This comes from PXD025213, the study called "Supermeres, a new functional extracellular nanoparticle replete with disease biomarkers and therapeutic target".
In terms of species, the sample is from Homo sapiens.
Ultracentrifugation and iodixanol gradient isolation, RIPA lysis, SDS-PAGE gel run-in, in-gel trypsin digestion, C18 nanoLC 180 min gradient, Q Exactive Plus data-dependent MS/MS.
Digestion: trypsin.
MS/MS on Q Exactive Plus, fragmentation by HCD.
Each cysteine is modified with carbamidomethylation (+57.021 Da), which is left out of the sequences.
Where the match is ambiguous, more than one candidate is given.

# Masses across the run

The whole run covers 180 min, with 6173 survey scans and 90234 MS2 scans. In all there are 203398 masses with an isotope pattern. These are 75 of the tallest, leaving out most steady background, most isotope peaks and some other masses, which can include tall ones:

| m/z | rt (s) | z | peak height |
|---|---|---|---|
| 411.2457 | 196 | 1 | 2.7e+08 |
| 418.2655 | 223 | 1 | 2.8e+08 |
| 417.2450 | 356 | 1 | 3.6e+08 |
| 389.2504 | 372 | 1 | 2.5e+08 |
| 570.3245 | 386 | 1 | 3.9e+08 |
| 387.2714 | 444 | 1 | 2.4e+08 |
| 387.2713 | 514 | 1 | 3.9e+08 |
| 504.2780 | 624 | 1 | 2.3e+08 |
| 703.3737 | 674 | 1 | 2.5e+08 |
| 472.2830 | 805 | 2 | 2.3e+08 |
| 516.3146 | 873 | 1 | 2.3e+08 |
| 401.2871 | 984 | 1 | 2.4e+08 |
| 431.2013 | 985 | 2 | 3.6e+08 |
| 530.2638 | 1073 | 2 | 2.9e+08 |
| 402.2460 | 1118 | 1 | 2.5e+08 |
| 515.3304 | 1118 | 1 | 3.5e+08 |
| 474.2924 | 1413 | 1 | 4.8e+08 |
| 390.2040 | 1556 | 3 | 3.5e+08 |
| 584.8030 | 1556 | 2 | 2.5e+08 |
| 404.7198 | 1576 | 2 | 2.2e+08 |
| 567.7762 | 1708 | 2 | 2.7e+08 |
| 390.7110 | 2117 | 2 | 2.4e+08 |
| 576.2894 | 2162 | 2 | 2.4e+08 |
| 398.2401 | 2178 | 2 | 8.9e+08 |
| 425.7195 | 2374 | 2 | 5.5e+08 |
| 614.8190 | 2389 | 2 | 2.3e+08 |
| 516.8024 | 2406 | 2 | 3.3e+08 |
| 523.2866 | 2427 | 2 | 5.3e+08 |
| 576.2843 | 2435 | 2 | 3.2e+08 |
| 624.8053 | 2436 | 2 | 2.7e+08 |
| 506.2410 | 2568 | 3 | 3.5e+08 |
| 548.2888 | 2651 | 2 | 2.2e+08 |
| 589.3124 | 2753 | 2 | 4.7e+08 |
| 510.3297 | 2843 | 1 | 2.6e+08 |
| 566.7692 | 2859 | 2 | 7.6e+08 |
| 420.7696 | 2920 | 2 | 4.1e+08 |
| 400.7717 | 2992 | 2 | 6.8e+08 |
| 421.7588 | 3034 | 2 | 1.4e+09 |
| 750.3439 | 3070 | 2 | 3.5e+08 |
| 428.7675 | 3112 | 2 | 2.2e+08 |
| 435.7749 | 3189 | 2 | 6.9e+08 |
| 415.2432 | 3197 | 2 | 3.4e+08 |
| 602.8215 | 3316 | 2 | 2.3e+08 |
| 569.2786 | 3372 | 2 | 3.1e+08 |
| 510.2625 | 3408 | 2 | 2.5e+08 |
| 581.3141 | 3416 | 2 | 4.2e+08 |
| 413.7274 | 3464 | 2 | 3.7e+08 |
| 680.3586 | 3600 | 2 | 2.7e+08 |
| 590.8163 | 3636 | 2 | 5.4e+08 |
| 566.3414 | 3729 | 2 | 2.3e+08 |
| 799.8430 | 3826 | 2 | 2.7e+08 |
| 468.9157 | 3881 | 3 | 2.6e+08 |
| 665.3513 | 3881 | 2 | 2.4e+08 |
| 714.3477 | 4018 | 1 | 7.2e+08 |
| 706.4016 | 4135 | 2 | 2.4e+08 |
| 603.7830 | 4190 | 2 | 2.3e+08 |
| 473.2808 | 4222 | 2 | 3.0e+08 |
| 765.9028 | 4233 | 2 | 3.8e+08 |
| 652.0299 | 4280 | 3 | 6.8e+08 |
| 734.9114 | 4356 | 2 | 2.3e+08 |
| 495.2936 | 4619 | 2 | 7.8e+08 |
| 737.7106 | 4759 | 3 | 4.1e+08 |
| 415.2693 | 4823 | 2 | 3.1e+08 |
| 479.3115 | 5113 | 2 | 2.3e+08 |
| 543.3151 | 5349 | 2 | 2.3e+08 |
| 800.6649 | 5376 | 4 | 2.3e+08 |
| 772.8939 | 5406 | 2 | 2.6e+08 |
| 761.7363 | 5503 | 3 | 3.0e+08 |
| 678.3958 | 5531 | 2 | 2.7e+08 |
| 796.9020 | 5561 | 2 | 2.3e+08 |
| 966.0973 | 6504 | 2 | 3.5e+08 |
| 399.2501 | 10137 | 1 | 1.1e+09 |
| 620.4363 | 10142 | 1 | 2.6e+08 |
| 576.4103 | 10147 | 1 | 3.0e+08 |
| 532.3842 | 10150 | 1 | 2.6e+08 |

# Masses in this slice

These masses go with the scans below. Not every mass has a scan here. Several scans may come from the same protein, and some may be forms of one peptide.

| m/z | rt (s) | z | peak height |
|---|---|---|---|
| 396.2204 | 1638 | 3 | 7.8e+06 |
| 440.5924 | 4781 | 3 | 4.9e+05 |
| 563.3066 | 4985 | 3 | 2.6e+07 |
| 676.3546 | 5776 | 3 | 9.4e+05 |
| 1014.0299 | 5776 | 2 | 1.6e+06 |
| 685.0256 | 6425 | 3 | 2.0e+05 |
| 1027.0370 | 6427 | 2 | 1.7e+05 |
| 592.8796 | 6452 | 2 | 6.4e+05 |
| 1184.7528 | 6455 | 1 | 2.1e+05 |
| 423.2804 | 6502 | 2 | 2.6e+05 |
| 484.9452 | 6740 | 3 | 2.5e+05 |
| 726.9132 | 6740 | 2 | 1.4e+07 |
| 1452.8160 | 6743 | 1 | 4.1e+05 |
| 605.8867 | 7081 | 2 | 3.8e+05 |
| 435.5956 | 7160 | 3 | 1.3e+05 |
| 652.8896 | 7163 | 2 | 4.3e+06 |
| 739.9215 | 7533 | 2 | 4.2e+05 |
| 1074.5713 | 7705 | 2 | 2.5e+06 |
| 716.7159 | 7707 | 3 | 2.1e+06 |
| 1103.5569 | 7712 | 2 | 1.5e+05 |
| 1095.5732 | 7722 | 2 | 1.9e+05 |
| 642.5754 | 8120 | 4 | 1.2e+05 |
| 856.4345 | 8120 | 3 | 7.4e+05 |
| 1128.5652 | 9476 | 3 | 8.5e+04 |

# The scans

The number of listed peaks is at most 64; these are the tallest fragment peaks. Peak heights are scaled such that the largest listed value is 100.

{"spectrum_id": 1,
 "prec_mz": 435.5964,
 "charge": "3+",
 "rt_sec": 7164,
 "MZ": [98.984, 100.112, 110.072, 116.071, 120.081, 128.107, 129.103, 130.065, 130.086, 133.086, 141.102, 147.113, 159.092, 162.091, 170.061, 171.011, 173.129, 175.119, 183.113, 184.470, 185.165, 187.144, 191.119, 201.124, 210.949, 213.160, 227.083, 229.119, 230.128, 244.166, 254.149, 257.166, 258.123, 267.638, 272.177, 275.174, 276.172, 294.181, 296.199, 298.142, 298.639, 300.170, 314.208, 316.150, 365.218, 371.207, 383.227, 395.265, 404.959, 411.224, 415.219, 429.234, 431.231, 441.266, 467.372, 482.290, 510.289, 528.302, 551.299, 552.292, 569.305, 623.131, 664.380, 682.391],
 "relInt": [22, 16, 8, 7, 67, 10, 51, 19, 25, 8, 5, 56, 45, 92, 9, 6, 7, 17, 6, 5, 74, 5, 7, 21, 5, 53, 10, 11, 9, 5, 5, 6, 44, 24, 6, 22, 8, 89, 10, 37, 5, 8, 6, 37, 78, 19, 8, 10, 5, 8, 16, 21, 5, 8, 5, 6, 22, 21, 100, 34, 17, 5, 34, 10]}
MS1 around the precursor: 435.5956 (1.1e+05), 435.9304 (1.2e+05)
First choice: LVLDSIIWAFK (prob. 99%)
From: Exportin-1 (XPO1, O14980)
Fragment assignments: y1 (147.11), y2 (294.18), y3 (365.22), y3++ (183.11), y4 (551.30), y5 (664.38), b2 (213.16), b4 (441.27), b5 (528.30), y1-H2O (129.10), y1-NH3 (130.09), y2-H2O (276.17), y4-NH3++ (267.64), b5-H2O (510.29), a2 (185.17), int. SI-CO (173.13), int. SI (201.12), int. LD (229.12), int. WA-CO (230.13), int. WA (258.12), int. IW-CO (272.18), int. SII-H2O (296.20), int. LDS-H2O (298.14), int. IW (300.17), int. SII (314.21), int. LDS (316.15), int. IWA (371.21), int. VLDS (415.22), int. LDSI (429.23), imm. F (120.08), imm. W (159.09)

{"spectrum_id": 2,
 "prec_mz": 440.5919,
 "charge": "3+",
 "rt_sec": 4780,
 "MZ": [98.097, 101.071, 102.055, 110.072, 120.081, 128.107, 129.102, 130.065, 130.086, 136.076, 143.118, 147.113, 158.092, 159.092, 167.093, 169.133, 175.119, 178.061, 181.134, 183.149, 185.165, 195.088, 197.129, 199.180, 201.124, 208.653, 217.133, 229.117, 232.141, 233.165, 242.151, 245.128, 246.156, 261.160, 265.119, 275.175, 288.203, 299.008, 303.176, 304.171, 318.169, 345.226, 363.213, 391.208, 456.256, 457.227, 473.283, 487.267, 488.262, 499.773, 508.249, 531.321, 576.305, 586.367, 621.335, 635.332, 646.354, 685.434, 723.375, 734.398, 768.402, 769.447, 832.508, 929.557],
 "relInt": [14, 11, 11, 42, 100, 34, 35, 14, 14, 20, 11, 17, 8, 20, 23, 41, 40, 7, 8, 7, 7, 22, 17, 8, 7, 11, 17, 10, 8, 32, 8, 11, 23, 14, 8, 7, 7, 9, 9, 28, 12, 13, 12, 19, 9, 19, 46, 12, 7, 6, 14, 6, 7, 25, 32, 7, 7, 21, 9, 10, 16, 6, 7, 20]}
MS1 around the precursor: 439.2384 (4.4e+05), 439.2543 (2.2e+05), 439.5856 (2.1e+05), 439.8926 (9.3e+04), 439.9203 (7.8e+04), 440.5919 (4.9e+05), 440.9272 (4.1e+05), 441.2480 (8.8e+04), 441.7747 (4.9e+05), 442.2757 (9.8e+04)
First choice: (+26)-AVGHPFVIQLGR (prob. 85%)
From: Exportin-1 (XPO1, O14980)
Fragment assignments: y1 (175.12), y2 (232.14), y3 (345.23), y4 (473.28), y5 (586.37), y6 (685.43), y7 (832.51), y8 (929.56), b2 (197.13), b4 (391.21), b5 (488.26), b6 (635.33), b6++ (318.17), b7 (734.40), y1-NH3 (158.09), y4-NH3 (456.26), a2 (169.13), a4 (363.21), int. GH-CO (167.09), int. GH (195.09), int. PF-CO (217.13), int. IQ (242.15), int. PF (245.13), imm. Q (101.07), imm. H (110.07), imm. F (120.08)

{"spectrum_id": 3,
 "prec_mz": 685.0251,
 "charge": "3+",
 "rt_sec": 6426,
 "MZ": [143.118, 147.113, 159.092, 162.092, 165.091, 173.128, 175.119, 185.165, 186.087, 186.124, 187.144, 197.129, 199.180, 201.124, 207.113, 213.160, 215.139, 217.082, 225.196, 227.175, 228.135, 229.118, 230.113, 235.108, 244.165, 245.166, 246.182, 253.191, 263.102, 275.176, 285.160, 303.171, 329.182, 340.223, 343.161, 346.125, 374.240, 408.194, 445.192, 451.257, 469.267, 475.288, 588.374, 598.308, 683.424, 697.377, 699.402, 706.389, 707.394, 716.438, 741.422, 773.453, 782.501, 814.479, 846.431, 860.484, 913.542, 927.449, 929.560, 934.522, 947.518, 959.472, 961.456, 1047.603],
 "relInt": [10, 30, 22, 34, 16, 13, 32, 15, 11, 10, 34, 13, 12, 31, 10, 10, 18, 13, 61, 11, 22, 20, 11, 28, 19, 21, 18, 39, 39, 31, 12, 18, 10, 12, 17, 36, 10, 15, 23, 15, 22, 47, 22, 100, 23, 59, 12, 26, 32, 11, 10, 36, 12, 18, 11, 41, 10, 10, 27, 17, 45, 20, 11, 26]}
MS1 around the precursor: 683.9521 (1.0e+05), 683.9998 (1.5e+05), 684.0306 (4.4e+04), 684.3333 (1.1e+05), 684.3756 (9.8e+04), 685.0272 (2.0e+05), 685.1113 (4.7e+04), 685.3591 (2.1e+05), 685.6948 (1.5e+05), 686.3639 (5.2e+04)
First choice: (+26)-LLSEEVFDFSSGQITQVK (prob. 90%)
From: Exportin-1 (XPO1, O14980)
Fragment assignments: y1 (147.11), y2 (246.18), y3 (374.24), y4 (475.29), y5 (588.37), y6 (716.44), y7 (773.45), y8 (860.48), y9 (947.52), b2 (253.19), b3 (340.22), b4 (469.27), b5 (598.31), b6 (697.38), b8 (959.47), y6-NH3 (699.40), b4-H2O (451.26), a2 (225.20), int. LS-CO (173.13), int. GQ (186.09), int. IT-CO (187.14), int. IT-H2O (197.13), int. LS (201.12), int. FS-CO (207.11), int. IT (215.14), int. SE (217.08), int. QV (228.14), int. EV (229.12), int. TQ (230.11), int. FS (235.11), int. FD (263.10), int. TQV (329.18), int. SEE (346.13), int. SEEV (445.19)

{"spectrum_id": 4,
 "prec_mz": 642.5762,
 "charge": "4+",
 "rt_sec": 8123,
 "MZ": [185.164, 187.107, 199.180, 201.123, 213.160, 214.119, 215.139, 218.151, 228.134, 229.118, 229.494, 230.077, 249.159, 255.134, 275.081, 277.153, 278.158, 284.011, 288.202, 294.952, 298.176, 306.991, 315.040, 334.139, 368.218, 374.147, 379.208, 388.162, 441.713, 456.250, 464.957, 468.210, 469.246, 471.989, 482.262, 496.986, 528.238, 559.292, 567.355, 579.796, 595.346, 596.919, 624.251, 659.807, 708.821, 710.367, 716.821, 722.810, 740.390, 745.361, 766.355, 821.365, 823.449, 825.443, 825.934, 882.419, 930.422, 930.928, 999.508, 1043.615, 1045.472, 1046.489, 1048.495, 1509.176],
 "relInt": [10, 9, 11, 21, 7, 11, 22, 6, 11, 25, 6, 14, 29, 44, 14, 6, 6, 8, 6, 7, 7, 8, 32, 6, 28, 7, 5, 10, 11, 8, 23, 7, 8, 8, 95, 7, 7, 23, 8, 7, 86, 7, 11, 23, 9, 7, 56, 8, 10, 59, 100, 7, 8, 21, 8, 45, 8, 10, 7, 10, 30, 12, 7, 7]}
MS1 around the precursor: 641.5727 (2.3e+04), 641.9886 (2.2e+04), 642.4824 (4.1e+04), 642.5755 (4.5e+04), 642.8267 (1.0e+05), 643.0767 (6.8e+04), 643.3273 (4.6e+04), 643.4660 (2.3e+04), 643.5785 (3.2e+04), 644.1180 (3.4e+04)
First choice: (+26)-LDINLLDNVVNCLYHGEGAQQR (prob. 85%)
From: Exportin-1 (XPO1, O14980)
Fragment assignments: y5 (559.29), y7 (745.36), y8 (882.42), y8++ (441.71), y9 (1045.47), y10++ (579.80), y11++ (659.81), y12++ (716.82), y13++ (766.36), y16++ (930.42), b2 (255.13), b3 (368.22), b4 (482.26), b5 (595.35), b7 (823.45), a5 (567.36), int. DI-CO (201.12), int. NV (214.12), int. IN (228.13), int. DI (229.12), int. DN (230.08), int. LY-CO (249.16), int. NC (275.08), int. LY (277.15), int. VNC (374.15), y16++ M+1 (930.93)

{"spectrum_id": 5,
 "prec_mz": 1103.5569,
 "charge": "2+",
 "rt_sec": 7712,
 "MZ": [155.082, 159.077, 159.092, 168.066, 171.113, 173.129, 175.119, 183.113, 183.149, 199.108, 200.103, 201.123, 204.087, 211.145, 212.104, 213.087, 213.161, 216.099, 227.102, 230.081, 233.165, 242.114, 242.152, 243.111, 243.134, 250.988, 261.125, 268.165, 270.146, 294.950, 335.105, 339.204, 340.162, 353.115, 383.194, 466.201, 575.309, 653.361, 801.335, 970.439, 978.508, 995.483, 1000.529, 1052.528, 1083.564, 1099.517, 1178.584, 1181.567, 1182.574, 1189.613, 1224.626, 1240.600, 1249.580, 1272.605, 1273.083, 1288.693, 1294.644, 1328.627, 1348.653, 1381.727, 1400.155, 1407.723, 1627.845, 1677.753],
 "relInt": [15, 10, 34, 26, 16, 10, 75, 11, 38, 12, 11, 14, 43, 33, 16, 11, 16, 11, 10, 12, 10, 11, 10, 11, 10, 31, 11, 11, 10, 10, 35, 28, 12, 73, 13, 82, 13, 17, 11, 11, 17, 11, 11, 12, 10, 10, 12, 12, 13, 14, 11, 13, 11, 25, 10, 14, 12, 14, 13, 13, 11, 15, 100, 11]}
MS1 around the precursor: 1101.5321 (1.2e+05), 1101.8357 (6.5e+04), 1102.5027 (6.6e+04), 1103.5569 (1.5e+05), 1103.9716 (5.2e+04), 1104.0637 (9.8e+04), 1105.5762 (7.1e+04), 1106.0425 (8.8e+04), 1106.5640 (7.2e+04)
First choice: (ac)-YM(ox)LLPNQVWDSIIQQATK (prob. 40%)
From: Exportin-1 (XPO1, O14980), if the peptide is right
Fragment assignments: y5 (575.31), y10 (1189.61), y11 (1288.69), y14 (1627.85), b2 (353.12), b3 (466.20), b2-H2O (335.11), int. PNQ (340.16), imm. W (159.09)

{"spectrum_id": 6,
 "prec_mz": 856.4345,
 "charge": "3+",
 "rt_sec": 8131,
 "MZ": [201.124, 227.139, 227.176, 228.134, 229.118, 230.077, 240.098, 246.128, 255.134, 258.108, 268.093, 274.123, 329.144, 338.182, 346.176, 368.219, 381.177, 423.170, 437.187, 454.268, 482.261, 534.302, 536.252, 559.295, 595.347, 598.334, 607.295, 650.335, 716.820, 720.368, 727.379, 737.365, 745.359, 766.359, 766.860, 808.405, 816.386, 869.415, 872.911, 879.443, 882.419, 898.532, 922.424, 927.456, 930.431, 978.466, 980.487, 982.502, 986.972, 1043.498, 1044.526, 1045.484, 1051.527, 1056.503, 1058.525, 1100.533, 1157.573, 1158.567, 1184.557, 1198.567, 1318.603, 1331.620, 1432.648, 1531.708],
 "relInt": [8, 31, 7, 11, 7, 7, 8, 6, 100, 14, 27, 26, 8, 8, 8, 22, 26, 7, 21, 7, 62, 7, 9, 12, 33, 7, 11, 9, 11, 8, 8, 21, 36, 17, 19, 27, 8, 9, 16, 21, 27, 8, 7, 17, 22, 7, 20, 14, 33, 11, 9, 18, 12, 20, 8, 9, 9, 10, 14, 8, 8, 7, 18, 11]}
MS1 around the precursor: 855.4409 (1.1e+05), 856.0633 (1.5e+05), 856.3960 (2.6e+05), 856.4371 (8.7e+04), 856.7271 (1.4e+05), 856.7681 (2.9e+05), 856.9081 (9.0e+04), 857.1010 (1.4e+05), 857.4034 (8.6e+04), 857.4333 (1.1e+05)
The same neutral mass as scan 4, at another charge and at about the same time. Recurring here: that scan's b5, y5, y7, y8, y9, y12++, y13++ and y16++.
First choice: (+26)-LDINLLDNVVNCLYHGEGAQQR (prob. 90%)
From: Exportin-1 (XPO1, O14980)
Fragment assignments: y5 (559.30), y7 (745.36), y8 (882.42), y9 (1045.48), y10 (1158.57), y11 (1318.60), y12 (1432.65), y12++ (716.82), y13 (1531.71), y13++ (766.36), y15++ (872.91), y16++ (930.43), y17++ (986.97), y19++ (1100.53), b2 (255.13), b3 (368.22), b4 (482.26), b5 (595.35), y17-NH3++ (978.47), a2 (227.14), a4 (454.27), int. DI-CO (201.12), int. LL (227.18), int. IN (228.13), int. DI (229.12), int. DN (230.08), int. EGA-H2O (240.10), int. CL-CO (246.13), int. EGA (258.11), int. CL (274.12), int. DNV (329.14), int. CLY (437.19), y13++ M+1 (766.86)

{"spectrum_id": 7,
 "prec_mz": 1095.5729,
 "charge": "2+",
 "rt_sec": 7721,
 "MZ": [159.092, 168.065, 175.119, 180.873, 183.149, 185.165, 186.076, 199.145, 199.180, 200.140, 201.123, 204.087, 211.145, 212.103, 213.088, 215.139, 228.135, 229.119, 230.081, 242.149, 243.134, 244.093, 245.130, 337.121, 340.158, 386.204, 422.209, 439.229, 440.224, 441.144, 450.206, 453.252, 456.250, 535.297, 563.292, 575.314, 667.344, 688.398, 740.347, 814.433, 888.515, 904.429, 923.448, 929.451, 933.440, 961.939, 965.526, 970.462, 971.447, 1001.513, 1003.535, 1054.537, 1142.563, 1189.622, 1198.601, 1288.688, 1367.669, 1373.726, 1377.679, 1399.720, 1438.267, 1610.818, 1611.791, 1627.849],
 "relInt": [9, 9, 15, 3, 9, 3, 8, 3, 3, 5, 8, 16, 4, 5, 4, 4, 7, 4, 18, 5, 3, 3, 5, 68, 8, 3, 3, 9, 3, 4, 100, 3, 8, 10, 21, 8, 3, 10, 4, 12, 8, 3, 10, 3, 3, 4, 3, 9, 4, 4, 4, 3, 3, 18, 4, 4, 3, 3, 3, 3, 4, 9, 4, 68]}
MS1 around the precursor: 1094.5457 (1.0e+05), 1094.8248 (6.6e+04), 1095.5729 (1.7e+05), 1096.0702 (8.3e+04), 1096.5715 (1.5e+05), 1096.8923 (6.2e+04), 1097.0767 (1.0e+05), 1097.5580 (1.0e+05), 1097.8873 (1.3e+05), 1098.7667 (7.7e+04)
First choice: (+26)-YM(ox)LLPNQVWDSIIQQATK (prob. 90%)
From: Exportin-1 (XPO1, O14980)
Fragment assignments: y5 (575.31), y6 (688.40), y8 (888.52), y9 (1003.54), y10 (1189.62), y11 (1288.69), y14 (1627.85), y14++ (814.43), b2 (337.12), b3 (450.21), b4 (563.29), b8 (1001.51), y12-NH3 (1399.72), y14-NH3 (1610.82), b3-CH4SO (386.20), a3 (422.21), a4 (535.30), int. LP-CO (183.15), int. QV-CO (200.14), int. SI (201.12), int. LP (211.15), int. PN (212.10), int. QV (228.14), int. IQ (242.15), int. PNQV (439.23), imm. W (159.09)

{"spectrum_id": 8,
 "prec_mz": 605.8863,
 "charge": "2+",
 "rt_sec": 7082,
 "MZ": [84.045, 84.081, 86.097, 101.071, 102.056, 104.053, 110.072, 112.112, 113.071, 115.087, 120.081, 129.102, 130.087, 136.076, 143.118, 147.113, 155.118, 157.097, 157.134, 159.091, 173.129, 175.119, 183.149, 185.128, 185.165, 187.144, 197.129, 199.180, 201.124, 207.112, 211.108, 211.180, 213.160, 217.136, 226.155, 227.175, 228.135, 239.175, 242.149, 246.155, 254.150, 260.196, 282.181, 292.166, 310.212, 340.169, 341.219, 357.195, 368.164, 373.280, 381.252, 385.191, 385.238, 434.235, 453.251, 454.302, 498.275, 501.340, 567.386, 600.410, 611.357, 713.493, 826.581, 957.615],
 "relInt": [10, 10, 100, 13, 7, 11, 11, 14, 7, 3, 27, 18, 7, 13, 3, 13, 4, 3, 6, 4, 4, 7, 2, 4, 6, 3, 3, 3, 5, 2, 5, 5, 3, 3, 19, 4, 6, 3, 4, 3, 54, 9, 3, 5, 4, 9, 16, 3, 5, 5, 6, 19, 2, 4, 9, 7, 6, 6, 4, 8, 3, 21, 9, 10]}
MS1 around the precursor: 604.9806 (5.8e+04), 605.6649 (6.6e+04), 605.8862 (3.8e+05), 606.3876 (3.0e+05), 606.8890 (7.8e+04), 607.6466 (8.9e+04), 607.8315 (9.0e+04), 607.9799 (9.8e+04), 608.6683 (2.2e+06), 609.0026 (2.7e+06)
First choice: (+26)-LNMILVQILK (prob. 85%)
From: Exportin-1 (XPO1, O14980)
Fragment assignments: y1 (147.11), y2 (260.20), y3 (373.28), y4 (501.34), y5 (600.41), y6 (713.49), y7 (826.58), y8 (957.62), b2 (254.15), b3 (385.19), b4 (498.28), b5 (611.36), y1-H2O (129.10), y1-NH3 (130.09), b3-NH3 (368.16), a1 (112.11), a2 (226.16), a3 (357.20), int. LV-CO (185.17), int. IL-CO (199.18), int. LV (213.16), int. IL (227.18), int. VQ (228.14), int. QI (242.15), int. LVQ (341.22), int. ILVQ (454.30), imm. Q-NH3 (84.05), imm. K-NH3 (84.08), imm. L/I (86.10), imm. Q (101.07), imm. M (104.05)

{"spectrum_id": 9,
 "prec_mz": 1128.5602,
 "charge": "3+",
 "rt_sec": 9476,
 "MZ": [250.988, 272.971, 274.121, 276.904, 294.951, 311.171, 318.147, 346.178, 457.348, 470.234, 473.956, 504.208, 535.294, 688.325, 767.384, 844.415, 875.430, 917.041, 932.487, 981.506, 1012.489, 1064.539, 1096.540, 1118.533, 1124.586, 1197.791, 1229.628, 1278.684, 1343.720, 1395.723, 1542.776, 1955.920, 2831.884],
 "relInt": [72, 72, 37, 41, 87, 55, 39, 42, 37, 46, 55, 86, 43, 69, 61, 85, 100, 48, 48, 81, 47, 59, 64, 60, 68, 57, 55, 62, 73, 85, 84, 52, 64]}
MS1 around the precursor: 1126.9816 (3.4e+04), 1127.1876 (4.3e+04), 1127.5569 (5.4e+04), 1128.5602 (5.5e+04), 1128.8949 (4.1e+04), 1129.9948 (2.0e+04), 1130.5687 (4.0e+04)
First choice: CLTEIAGVSVSQYEEQFVTLFTLTMM(ox)QLK at M+1 (prob. 55%); else CLTEIAGVSVSQYEEQ(deam)FVTLFTLTMM(ox)QLK (prob. 15%); else CLTEIAGVSVSQ(deam)YEEQFVTLFTLTMM(ox)QLK (prob. 10%); else CLTEIAGVSVSQYEEQFVTLFTLTM(ox)MQLK at M+1 (prob. 5%)
From: Exportin-1 (XPO1, O14980)
Fragment assignments for the first candidate: y4 (535.29), y6 (767.38), y8 (981.51), b2 (274.12), b4 (504.21), b6 (688.33), b8 (844.42), b10-H2O (1012.49), int. LTM (346.18)

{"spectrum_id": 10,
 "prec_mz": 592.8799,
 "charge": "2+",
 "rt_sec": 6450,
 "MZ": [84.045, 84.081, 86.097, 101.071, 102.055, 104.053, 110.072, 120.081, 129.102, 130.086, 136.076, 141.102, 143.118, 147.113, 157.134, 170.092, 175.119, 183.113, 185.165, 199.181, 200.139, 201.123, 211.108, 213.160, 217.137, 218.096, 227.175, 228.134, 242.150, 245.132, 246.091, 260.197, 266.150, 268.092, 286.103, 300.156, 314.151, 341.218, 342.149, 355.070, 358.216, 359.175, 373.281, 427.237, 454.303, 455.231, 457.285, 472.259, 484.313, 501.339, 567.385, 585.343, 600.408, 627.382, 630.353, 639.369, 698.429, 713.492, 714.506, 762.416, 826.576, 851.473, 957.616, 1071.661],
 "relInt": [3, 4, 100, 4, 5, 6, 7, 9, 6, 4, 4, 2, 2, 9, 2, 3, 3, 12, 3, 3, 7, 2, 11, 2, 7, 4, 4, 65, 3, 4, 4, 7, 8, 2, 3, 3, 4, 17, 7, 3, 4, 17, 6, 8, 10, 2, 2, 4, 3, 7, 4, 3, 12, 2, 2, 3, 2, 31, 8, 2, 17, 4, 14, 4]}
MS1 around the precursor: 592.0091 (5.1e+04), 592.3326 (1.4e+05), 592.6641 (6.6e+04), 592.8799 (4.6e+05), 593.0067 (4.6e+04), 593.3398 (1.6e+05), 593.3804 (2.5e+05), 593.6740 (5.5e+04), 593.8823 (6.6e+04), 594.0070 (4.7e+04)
Relative to scan 8, this peptide measures about 26.01 Da lighter. Recurring here: scan 8's y1, y2, y3, y4, y5, y6, y7 and y8. Shifted by that mass: that scan's b2 to 228.13, b3 to 359.18, b4 to 472.26, b5 to 585.34.
First choice: LNMILVQILK (prob. 99%)
From: Exportin-1 (XPO1, O14980)
Fragment assignments: y1 (147.11), y2 (260.20), y3 (373.28), y4 (501.34), y5 (600.41), y6 (713.49), y7 (826.58), y8 (957.62), y9 (1071.66), b2 (228.13), b3 (359.18), b4 (472.26), b5 (585.34), y1-H2O (129.10), y1-NH3 (130.09), y4-NH3 (484.31), b2-NH3 (211.11), b3-NH3 (342.15), b4-NH3 (455.23), a2 (200.14), int. LV-CO (185.17), int. IL-CO (199.18), int. LV (213.16), int. MI-CO (217.14), int. NM-CO (218.10), int. IL (227.18), int. QI (242.15), int. MI (245.13), int. NM (246.09), int. LVQ (341.22), int. MIL (358.22), int. ILVQ (454.30), int. MILV (457.29), imm. Q-NH3 (84.05), imm. K-NH3 (84.08), imm. L/I (86.10), imm. Q (101.07), imm. M (104.05)

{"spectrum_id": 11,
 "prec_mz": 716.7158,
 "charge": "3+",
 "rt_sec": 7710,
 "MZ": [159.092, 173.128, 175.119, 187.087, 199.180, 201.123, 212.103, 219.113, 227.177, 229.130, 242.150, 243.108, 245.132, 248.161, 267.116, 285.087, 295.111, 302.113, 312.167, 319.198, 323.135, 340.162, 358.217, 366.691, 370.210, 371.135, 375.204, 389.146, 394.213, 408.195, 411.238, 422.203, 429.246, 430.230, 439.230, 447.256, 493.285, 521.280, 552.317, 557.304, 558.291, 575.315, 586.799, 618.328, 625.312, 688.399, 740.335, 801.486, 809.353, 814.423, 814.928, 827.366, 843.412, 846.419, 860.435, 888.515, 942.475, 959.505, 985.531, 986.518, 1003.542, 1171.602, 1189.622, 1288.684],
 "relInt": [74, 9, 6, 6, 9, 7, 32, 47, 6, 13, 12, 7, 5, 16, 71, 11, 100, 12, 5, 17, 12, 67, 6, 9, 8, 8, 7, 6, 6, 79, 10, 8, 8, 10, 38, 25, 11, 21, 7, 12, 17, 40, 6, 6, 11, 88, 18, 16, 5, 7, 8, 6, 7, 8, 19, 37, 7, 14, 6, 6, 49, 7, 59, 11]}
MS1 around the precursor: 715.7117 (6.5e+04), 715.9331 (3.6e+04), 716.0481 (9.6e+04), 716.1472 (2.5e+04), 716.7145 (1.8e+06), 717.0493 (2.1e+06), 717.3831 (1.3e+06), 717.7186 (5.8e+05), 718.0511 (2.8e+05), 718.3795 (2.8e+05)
Relative to scan 7, this peptide measures about 42.01 Da lighter. Recurring here: that scan's y5, y6, y8, y9, y10, y11 and y14++. Shifted by that mass: that scan's b2 to 295.11, b3 to 408.20, b4 to 521.28, b8 to 959.51.
First choice: YMLLPNQVWDSIIQQATK (prob. 99%)
From: Exportin-1 (XPO1, O14980)
Fragment assignments: y2 (248.16), y3 (319.20), y4 (447.26), y5 (575.32), y6 (688.40), y7 (801.49), y8 (888.52), y9 (1003.54), y10 (1189.62), y11 (1288.68), y14++ (814.42), b2 (295.11), b3 (408.20), b4 (521.28), b5 (618.33), b7 (860.44), b8 (959.51), y4-H2O (429.25), y4-NH3 (430.23), y5-H2O (557.30), y5-NH3 (558.29), y9-H2O (985.53), y9-NH3 (986.52), y10-H2O (1171.60), y10-NH3++ (586.80), b7-NH3 (843.41), b8-NH3 (942.48), a2 (267.12), a4 (493.29), int. SI-CO (173.13), int. LL-CO (199.18), int. SI (201.12), int. PN (212.10), int. LL (227.18), int. IQ (242.15), int. NQ (243.11), int. ML (245.13), int. WD (302.11), int. PNQ (340.16), int. MLL (358.22), int. IQQ (370.21), int. WDS-H2O (371.14), int. WDS (389.15), int. PNQV (439.23), int. PNQVW (625.31), int. PNQVWD (740.34), imm. W (159.09), y14++ M+1 (814.93)

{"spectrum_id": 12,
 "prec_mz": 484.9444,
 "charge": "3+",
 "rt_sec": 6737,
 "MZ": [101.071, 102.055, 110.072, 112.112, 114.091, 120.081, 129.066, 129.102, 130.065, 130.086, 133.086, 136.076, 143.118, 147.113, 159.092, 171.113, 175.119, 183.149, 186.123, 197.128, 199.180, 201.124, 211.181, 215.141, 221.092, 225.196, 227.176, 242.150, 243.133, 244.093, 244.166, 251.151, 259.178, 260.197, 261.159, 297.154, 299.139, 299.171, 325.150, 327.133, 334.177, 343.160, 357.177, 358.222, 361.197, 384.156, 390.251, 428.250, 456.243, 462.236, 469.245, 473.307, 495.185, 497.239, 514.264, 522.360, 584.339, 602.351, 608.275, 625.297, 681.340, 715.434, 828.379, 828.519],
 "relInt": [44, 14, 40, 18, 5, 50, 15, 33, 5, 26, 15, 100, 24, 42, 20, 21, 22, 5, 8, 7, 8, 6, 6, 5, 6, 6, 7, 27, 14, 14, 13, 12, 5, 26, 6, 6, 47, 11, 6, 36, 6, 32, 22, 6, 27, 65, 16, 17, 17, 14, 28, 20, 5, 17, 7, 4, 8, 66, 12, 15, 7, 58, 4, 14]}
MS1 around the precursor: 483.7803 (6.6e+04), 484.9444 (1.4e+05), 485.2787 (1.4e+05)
First choice: YYGLQILENVIK (prob. 99%)
From: Exportin-1 (XPO1, O14980)
Fragment assignments: y1 (147.11), y2 (260.20), y4 (473.31), y5 (602.35), y6 (715.43), y6++ (358.22), y7 (828.52), b2 (327.13), b3 (384.16), b4 (497.24), b5 (625.30), y1-H2O (129.10), y1-NH3 (130.09), y5-H2O (584.34), b5-NH3 (608.28), a2 (299.14), a4 (469.25), int. GL-CO (143.12), int. GL (171.11), int. IL-CO (199.18), int. YG (221.09), int. IL (227.18), int. LQ (242.15), int. LE (243.13), int. EN (244.09), int. GLQ (299.17), int. ENV-H2O (325.15), int. YGL (334.18), int. ENV (343.16), int. LEN (357.18), int. LENV (456.24), int. YGLQ (462.24), imm. Q (101.07), imm. E (102.06), imm. Y (136.08)

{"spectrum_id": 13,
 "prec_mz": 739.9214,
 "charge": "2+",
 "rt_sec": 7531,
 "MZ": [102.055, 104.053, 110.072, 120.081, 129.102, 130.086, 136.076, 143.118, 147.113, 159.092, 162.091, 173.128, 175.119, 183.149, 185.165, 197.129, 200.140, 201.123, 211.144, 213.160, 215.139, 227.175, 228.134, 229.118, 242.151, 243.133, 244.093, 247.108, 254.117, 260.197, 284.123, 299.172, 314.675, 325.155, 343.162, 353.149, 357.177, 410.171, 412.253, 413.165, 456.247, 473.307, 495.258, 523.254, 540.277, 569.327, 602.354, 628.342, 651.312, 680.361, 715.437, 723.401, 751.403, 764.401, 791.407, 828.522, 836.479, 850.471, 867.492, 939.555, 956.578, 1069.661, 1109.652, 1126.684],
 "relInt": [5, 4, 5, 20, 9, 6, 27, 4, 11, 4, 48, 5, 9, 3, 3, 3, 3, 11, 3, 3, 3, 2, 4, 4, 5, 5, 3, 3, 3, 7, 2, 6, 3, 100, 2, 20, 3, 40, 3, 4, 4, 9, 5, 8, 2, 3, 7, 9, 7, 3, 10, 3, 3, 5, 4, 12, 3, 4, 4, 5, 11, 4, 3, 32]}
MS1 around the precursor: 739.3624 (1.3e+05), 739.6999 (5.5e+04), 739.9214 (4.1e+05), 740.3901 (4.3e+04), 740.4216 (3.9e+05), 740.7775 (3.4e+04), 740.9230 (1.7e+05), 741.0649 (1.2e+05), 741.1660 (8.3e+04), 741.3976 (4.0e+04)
Against scan 12, this peptide measures about 26.02 Da heavier. Recurring here: scan 12's y1, y2, y4, y5, y6 and y7. Moved by the same mass: that scan's b2 to 353.15, b3 to 410.17, b4 to 523.25, b5 to 651.31.
First choice: (+26)-YYGLQILENVIK (prob. 90%)
From: Exportin-1 (XPO1, O14980)
Fragment assignments: y1 (147.11), y2 (260.20), y4 (473.31), y5 (602.35), y6 (715.44), y7 (828.52), y8 (956.58), y9 (1069.66), y10 (1126.68), b2 (353.15), b3 (410.17), b4 (523.25), b5 (651.31), b6 (764.40), y1-H2O (129.10), y1-NH3 (130.09), y8-NH3 (939.56), y10-NH3 (1109.65), a1 (162.09), a2 (325.16), a4 (495.26), int. VI-CO (185.17), int. VI (213.16), int. LE-CO (215.14), int. IL (227.18), int. LQ (242.15), int. LE (243.13), int. EN (244.09), int. GLQ (299.17), int. ENV (343.16), int. LEN (357.18), int. GLQI (412.25), int. LENV (456.25), imm. E (102.06), imm. Y (136.08)

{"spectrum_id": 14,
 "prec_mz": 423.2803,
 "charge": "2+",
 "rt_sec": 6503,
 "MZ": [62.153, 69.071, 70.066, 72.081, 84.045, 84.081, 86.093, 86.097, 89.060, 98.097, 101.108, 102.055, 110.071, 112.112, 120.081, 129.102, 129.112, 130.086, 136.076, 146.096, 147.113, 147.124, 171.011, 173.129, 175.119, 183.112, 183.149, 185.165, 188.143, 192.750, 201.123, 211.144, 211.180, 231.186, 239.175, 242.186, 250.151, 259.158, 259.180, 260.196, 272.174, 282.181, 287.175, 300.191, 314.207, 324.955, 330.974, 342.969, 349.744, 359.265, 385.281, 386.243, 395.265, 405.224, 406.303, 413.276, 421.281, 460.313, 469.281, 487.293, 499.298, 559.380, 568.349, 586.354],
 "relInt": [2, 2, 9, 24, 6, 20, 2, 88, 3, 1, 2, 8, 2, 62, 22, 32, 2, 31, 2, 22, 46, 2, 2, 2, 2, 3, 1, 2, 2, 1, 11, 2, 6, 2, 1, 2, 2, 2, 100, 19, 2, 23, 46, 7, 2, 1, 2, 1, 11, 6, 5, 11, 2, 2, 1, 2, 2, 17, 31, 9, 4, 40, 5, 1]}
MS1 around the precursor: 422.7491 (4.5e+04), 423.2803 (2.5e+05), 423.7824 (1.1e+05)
First choice: (+26)-FLVTVIK (prob. 80%)
From: Exportin-1 (XPO1, O14980), if the peptide is right
Fragment assignments: y1 (147.11), y2 (260.20), y3 (359.27), y4 (460.31), y5 (559.38), b2 (287.18), b3 (386.24), b4 (487.29), b5 (586.35), y1-H2O (129.10), y1-NH3 (130.09), y2-H2O (242.19), b4-H2O (469.28), b5-H2O (568.35), a1 (146.10), a2 (259.18), int. VT-CO (173.13), int. VT-H2O (183.11), int. VT (201.12), int. VTV-H2O (282.18), int. VTV (300.19), int. LVT (314.21), int. LVTV (413.28), imm. V (72.08), imm. K-NH3 (84.08), imm. L/I (86.10), imm. K (101.11), imm. F (120.08)

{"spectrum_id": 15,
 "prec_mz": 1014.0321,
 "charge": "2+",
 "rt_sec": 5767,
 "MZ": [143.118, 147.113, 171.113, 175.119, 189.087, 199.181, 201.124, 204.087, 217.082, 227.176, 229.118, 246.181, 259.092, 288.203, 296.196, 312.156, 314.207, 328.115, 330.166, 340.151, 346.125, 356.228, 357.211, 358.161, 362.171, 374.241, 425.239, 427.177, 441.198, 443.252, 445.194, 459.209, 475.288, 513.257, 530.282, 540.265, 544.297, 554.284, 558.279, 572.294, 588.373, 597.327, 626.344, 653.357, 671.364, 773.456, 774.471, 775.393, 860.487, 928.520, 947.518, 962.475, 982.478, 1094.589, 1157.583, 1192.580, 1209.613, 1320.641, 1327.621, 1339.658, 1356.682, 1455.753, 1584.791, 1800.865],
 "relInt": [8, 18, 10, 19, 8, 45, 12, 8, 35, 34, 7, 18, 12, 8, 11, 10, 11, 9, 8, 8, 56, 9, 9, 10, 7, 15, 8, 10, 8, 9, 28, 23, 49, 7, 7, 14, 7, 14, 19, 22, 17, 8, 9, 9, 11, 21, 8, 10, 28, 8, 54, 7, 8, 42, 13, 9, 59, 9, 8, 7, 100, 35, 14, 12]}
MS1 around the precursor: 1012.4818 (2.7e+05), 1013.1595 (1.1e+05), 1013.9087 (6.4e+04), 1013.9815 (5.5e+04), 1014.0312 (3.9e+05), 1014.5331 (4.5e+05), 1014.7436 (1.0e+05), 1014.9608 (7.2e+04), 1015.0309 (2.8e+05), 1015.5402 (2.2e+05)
Relative to scan 3, this peptide measures about 26.00 Da lighter. The peaks in common include that scan's y1, y2, y3, y4, y5, y7, y8 and y9. Moved by the same mass: that scan's b5 to 572.29, b6 to 671.36.
First choice: LLSEEVFDFSSGQITQVK (prob. 90%)
From: Exportin-1 (XPO1, O14980)
Fragment assignments: y1 (147.11), y2 (246.18), y3 (374.24), y4 (475.29), y5 (588.37), y7 (773.46), y8 (860.49), y9 (947.52), y10 (1094.59), y11 (1209.61), y12 (1356.68), y13 (1455.75), y14 (1584.79), y16 (1800.87), b2 (227.18), b3 (314.21), b4 (443.25), b5 (572.29), b6 (671.36), y3-H2O (356.23), y3-NH3 (357.21), y11-NH3 (1192.58), y12-NH3 (1339.66), b3-H2O (296.20), b4-H2O (425.24), b5-H2O (554.28), b6-H2O (653.36), a2 (199.18), a5 (544.30), int. SE-CO (189.09), int. LS (201.12), int. SE (217.08), int. EV (229.12), int. EE (259.09), int. LSE-H2O (312.16), int. SEE-H2O (328.12), int. LSE (330.17), int. EEV-H2O (340.15), int. SEE (346.13), int. EEV (358.16), int. VFD (362.17), int. SEEV (445.19), int. LSEE (459.21)

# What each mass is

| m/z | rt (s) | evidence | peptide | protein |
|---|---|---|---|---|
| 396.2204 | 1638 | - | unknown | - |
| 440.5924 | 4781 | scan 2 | (+26)-AVGHPFVIQLGR | XPO1 |
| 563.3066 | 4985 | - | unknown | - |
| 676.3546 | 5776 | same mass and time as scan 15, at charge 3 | LLSEEVFDFSSGQITQVK | XPO1 |
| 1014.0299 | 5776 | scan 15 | LLSEEVFDFSSGQITQVK | XPO1 |
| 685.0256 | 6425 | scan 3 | (+26)-LLSEEVFDFSSGQITQVK | XPO1 |
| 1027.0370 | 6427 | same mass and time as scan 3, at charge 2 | (+26)-LLSEEVFDFSSGQITQVK | XPO1 |
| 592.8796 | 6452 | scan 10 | LNMILVQILK | XPO1 |
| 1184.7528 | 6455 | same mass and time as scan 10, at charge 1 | LNMILVQILK | XPO1 |
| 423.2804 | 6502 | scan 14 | (+26)-FLVTVIK (uncertain) | XPO1, if the peptide is right |
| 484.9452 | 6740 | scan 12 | YYGLQILENVIK | XPO1 |
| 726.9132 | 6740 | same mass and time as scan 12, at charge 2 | YYGLQILENVIK | XPO1 |
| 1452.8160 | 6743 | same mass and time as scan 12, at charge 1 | YYGLQILENVIK | XPO1 |
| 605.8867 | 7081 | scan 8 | (+26)-LNMILVQILK | XPO1 |
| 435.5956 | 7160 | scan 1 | LVLDSIIWAFK | XPO1 |
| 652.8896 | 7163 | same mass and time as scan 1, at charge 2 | LVLDSIIWAFK | XPO1 |
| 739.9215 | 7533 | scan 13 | (+26)-YYGLQILENVIK | XPO1 |
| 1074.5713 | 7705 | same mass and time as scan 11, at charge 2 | YMLLPNQVWDSIIQQATK | XPO1 |
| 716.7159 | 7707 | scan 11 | YMLLPNQVWDSIIQQATK | XPO1 |
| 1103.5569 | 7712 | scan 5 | (ac)-YM(ox)LLPNQVWDSIIQQATK (only a guess) | XPO1, if the peptide is right |
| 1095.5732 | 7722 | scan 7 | (+26)-YM(ox)LLPNQVWDSIIQQATK | XPO1 |
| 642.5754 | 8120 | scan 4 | (+26)-LDINLLDNVVNCLYHGEGAQQR | XPO1 |
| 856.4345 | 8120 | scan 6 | (+26)-LDINLLDNVVNCLYHGEGAQQR | XPO1 |
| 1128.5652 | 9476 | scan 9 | CLTEIAGVSVSQYEEQFVTLFTLTMM(ox)QLK at M+1 (modification uncertain) | XPO1 |

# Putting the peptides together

- Scans 1, 2, 3, 4, 6, 7, 8, 9, 10, 11, 12, 13 and 15: 8 peptides of Exportin-1 (XPO1, O14980). These scans cover residues 23-44, 77-88, 130-139, 173-190, 267-295, 657-674, 701-712 and 873-883 of its 1071 residues. Scans 5 and 14 may belong here too.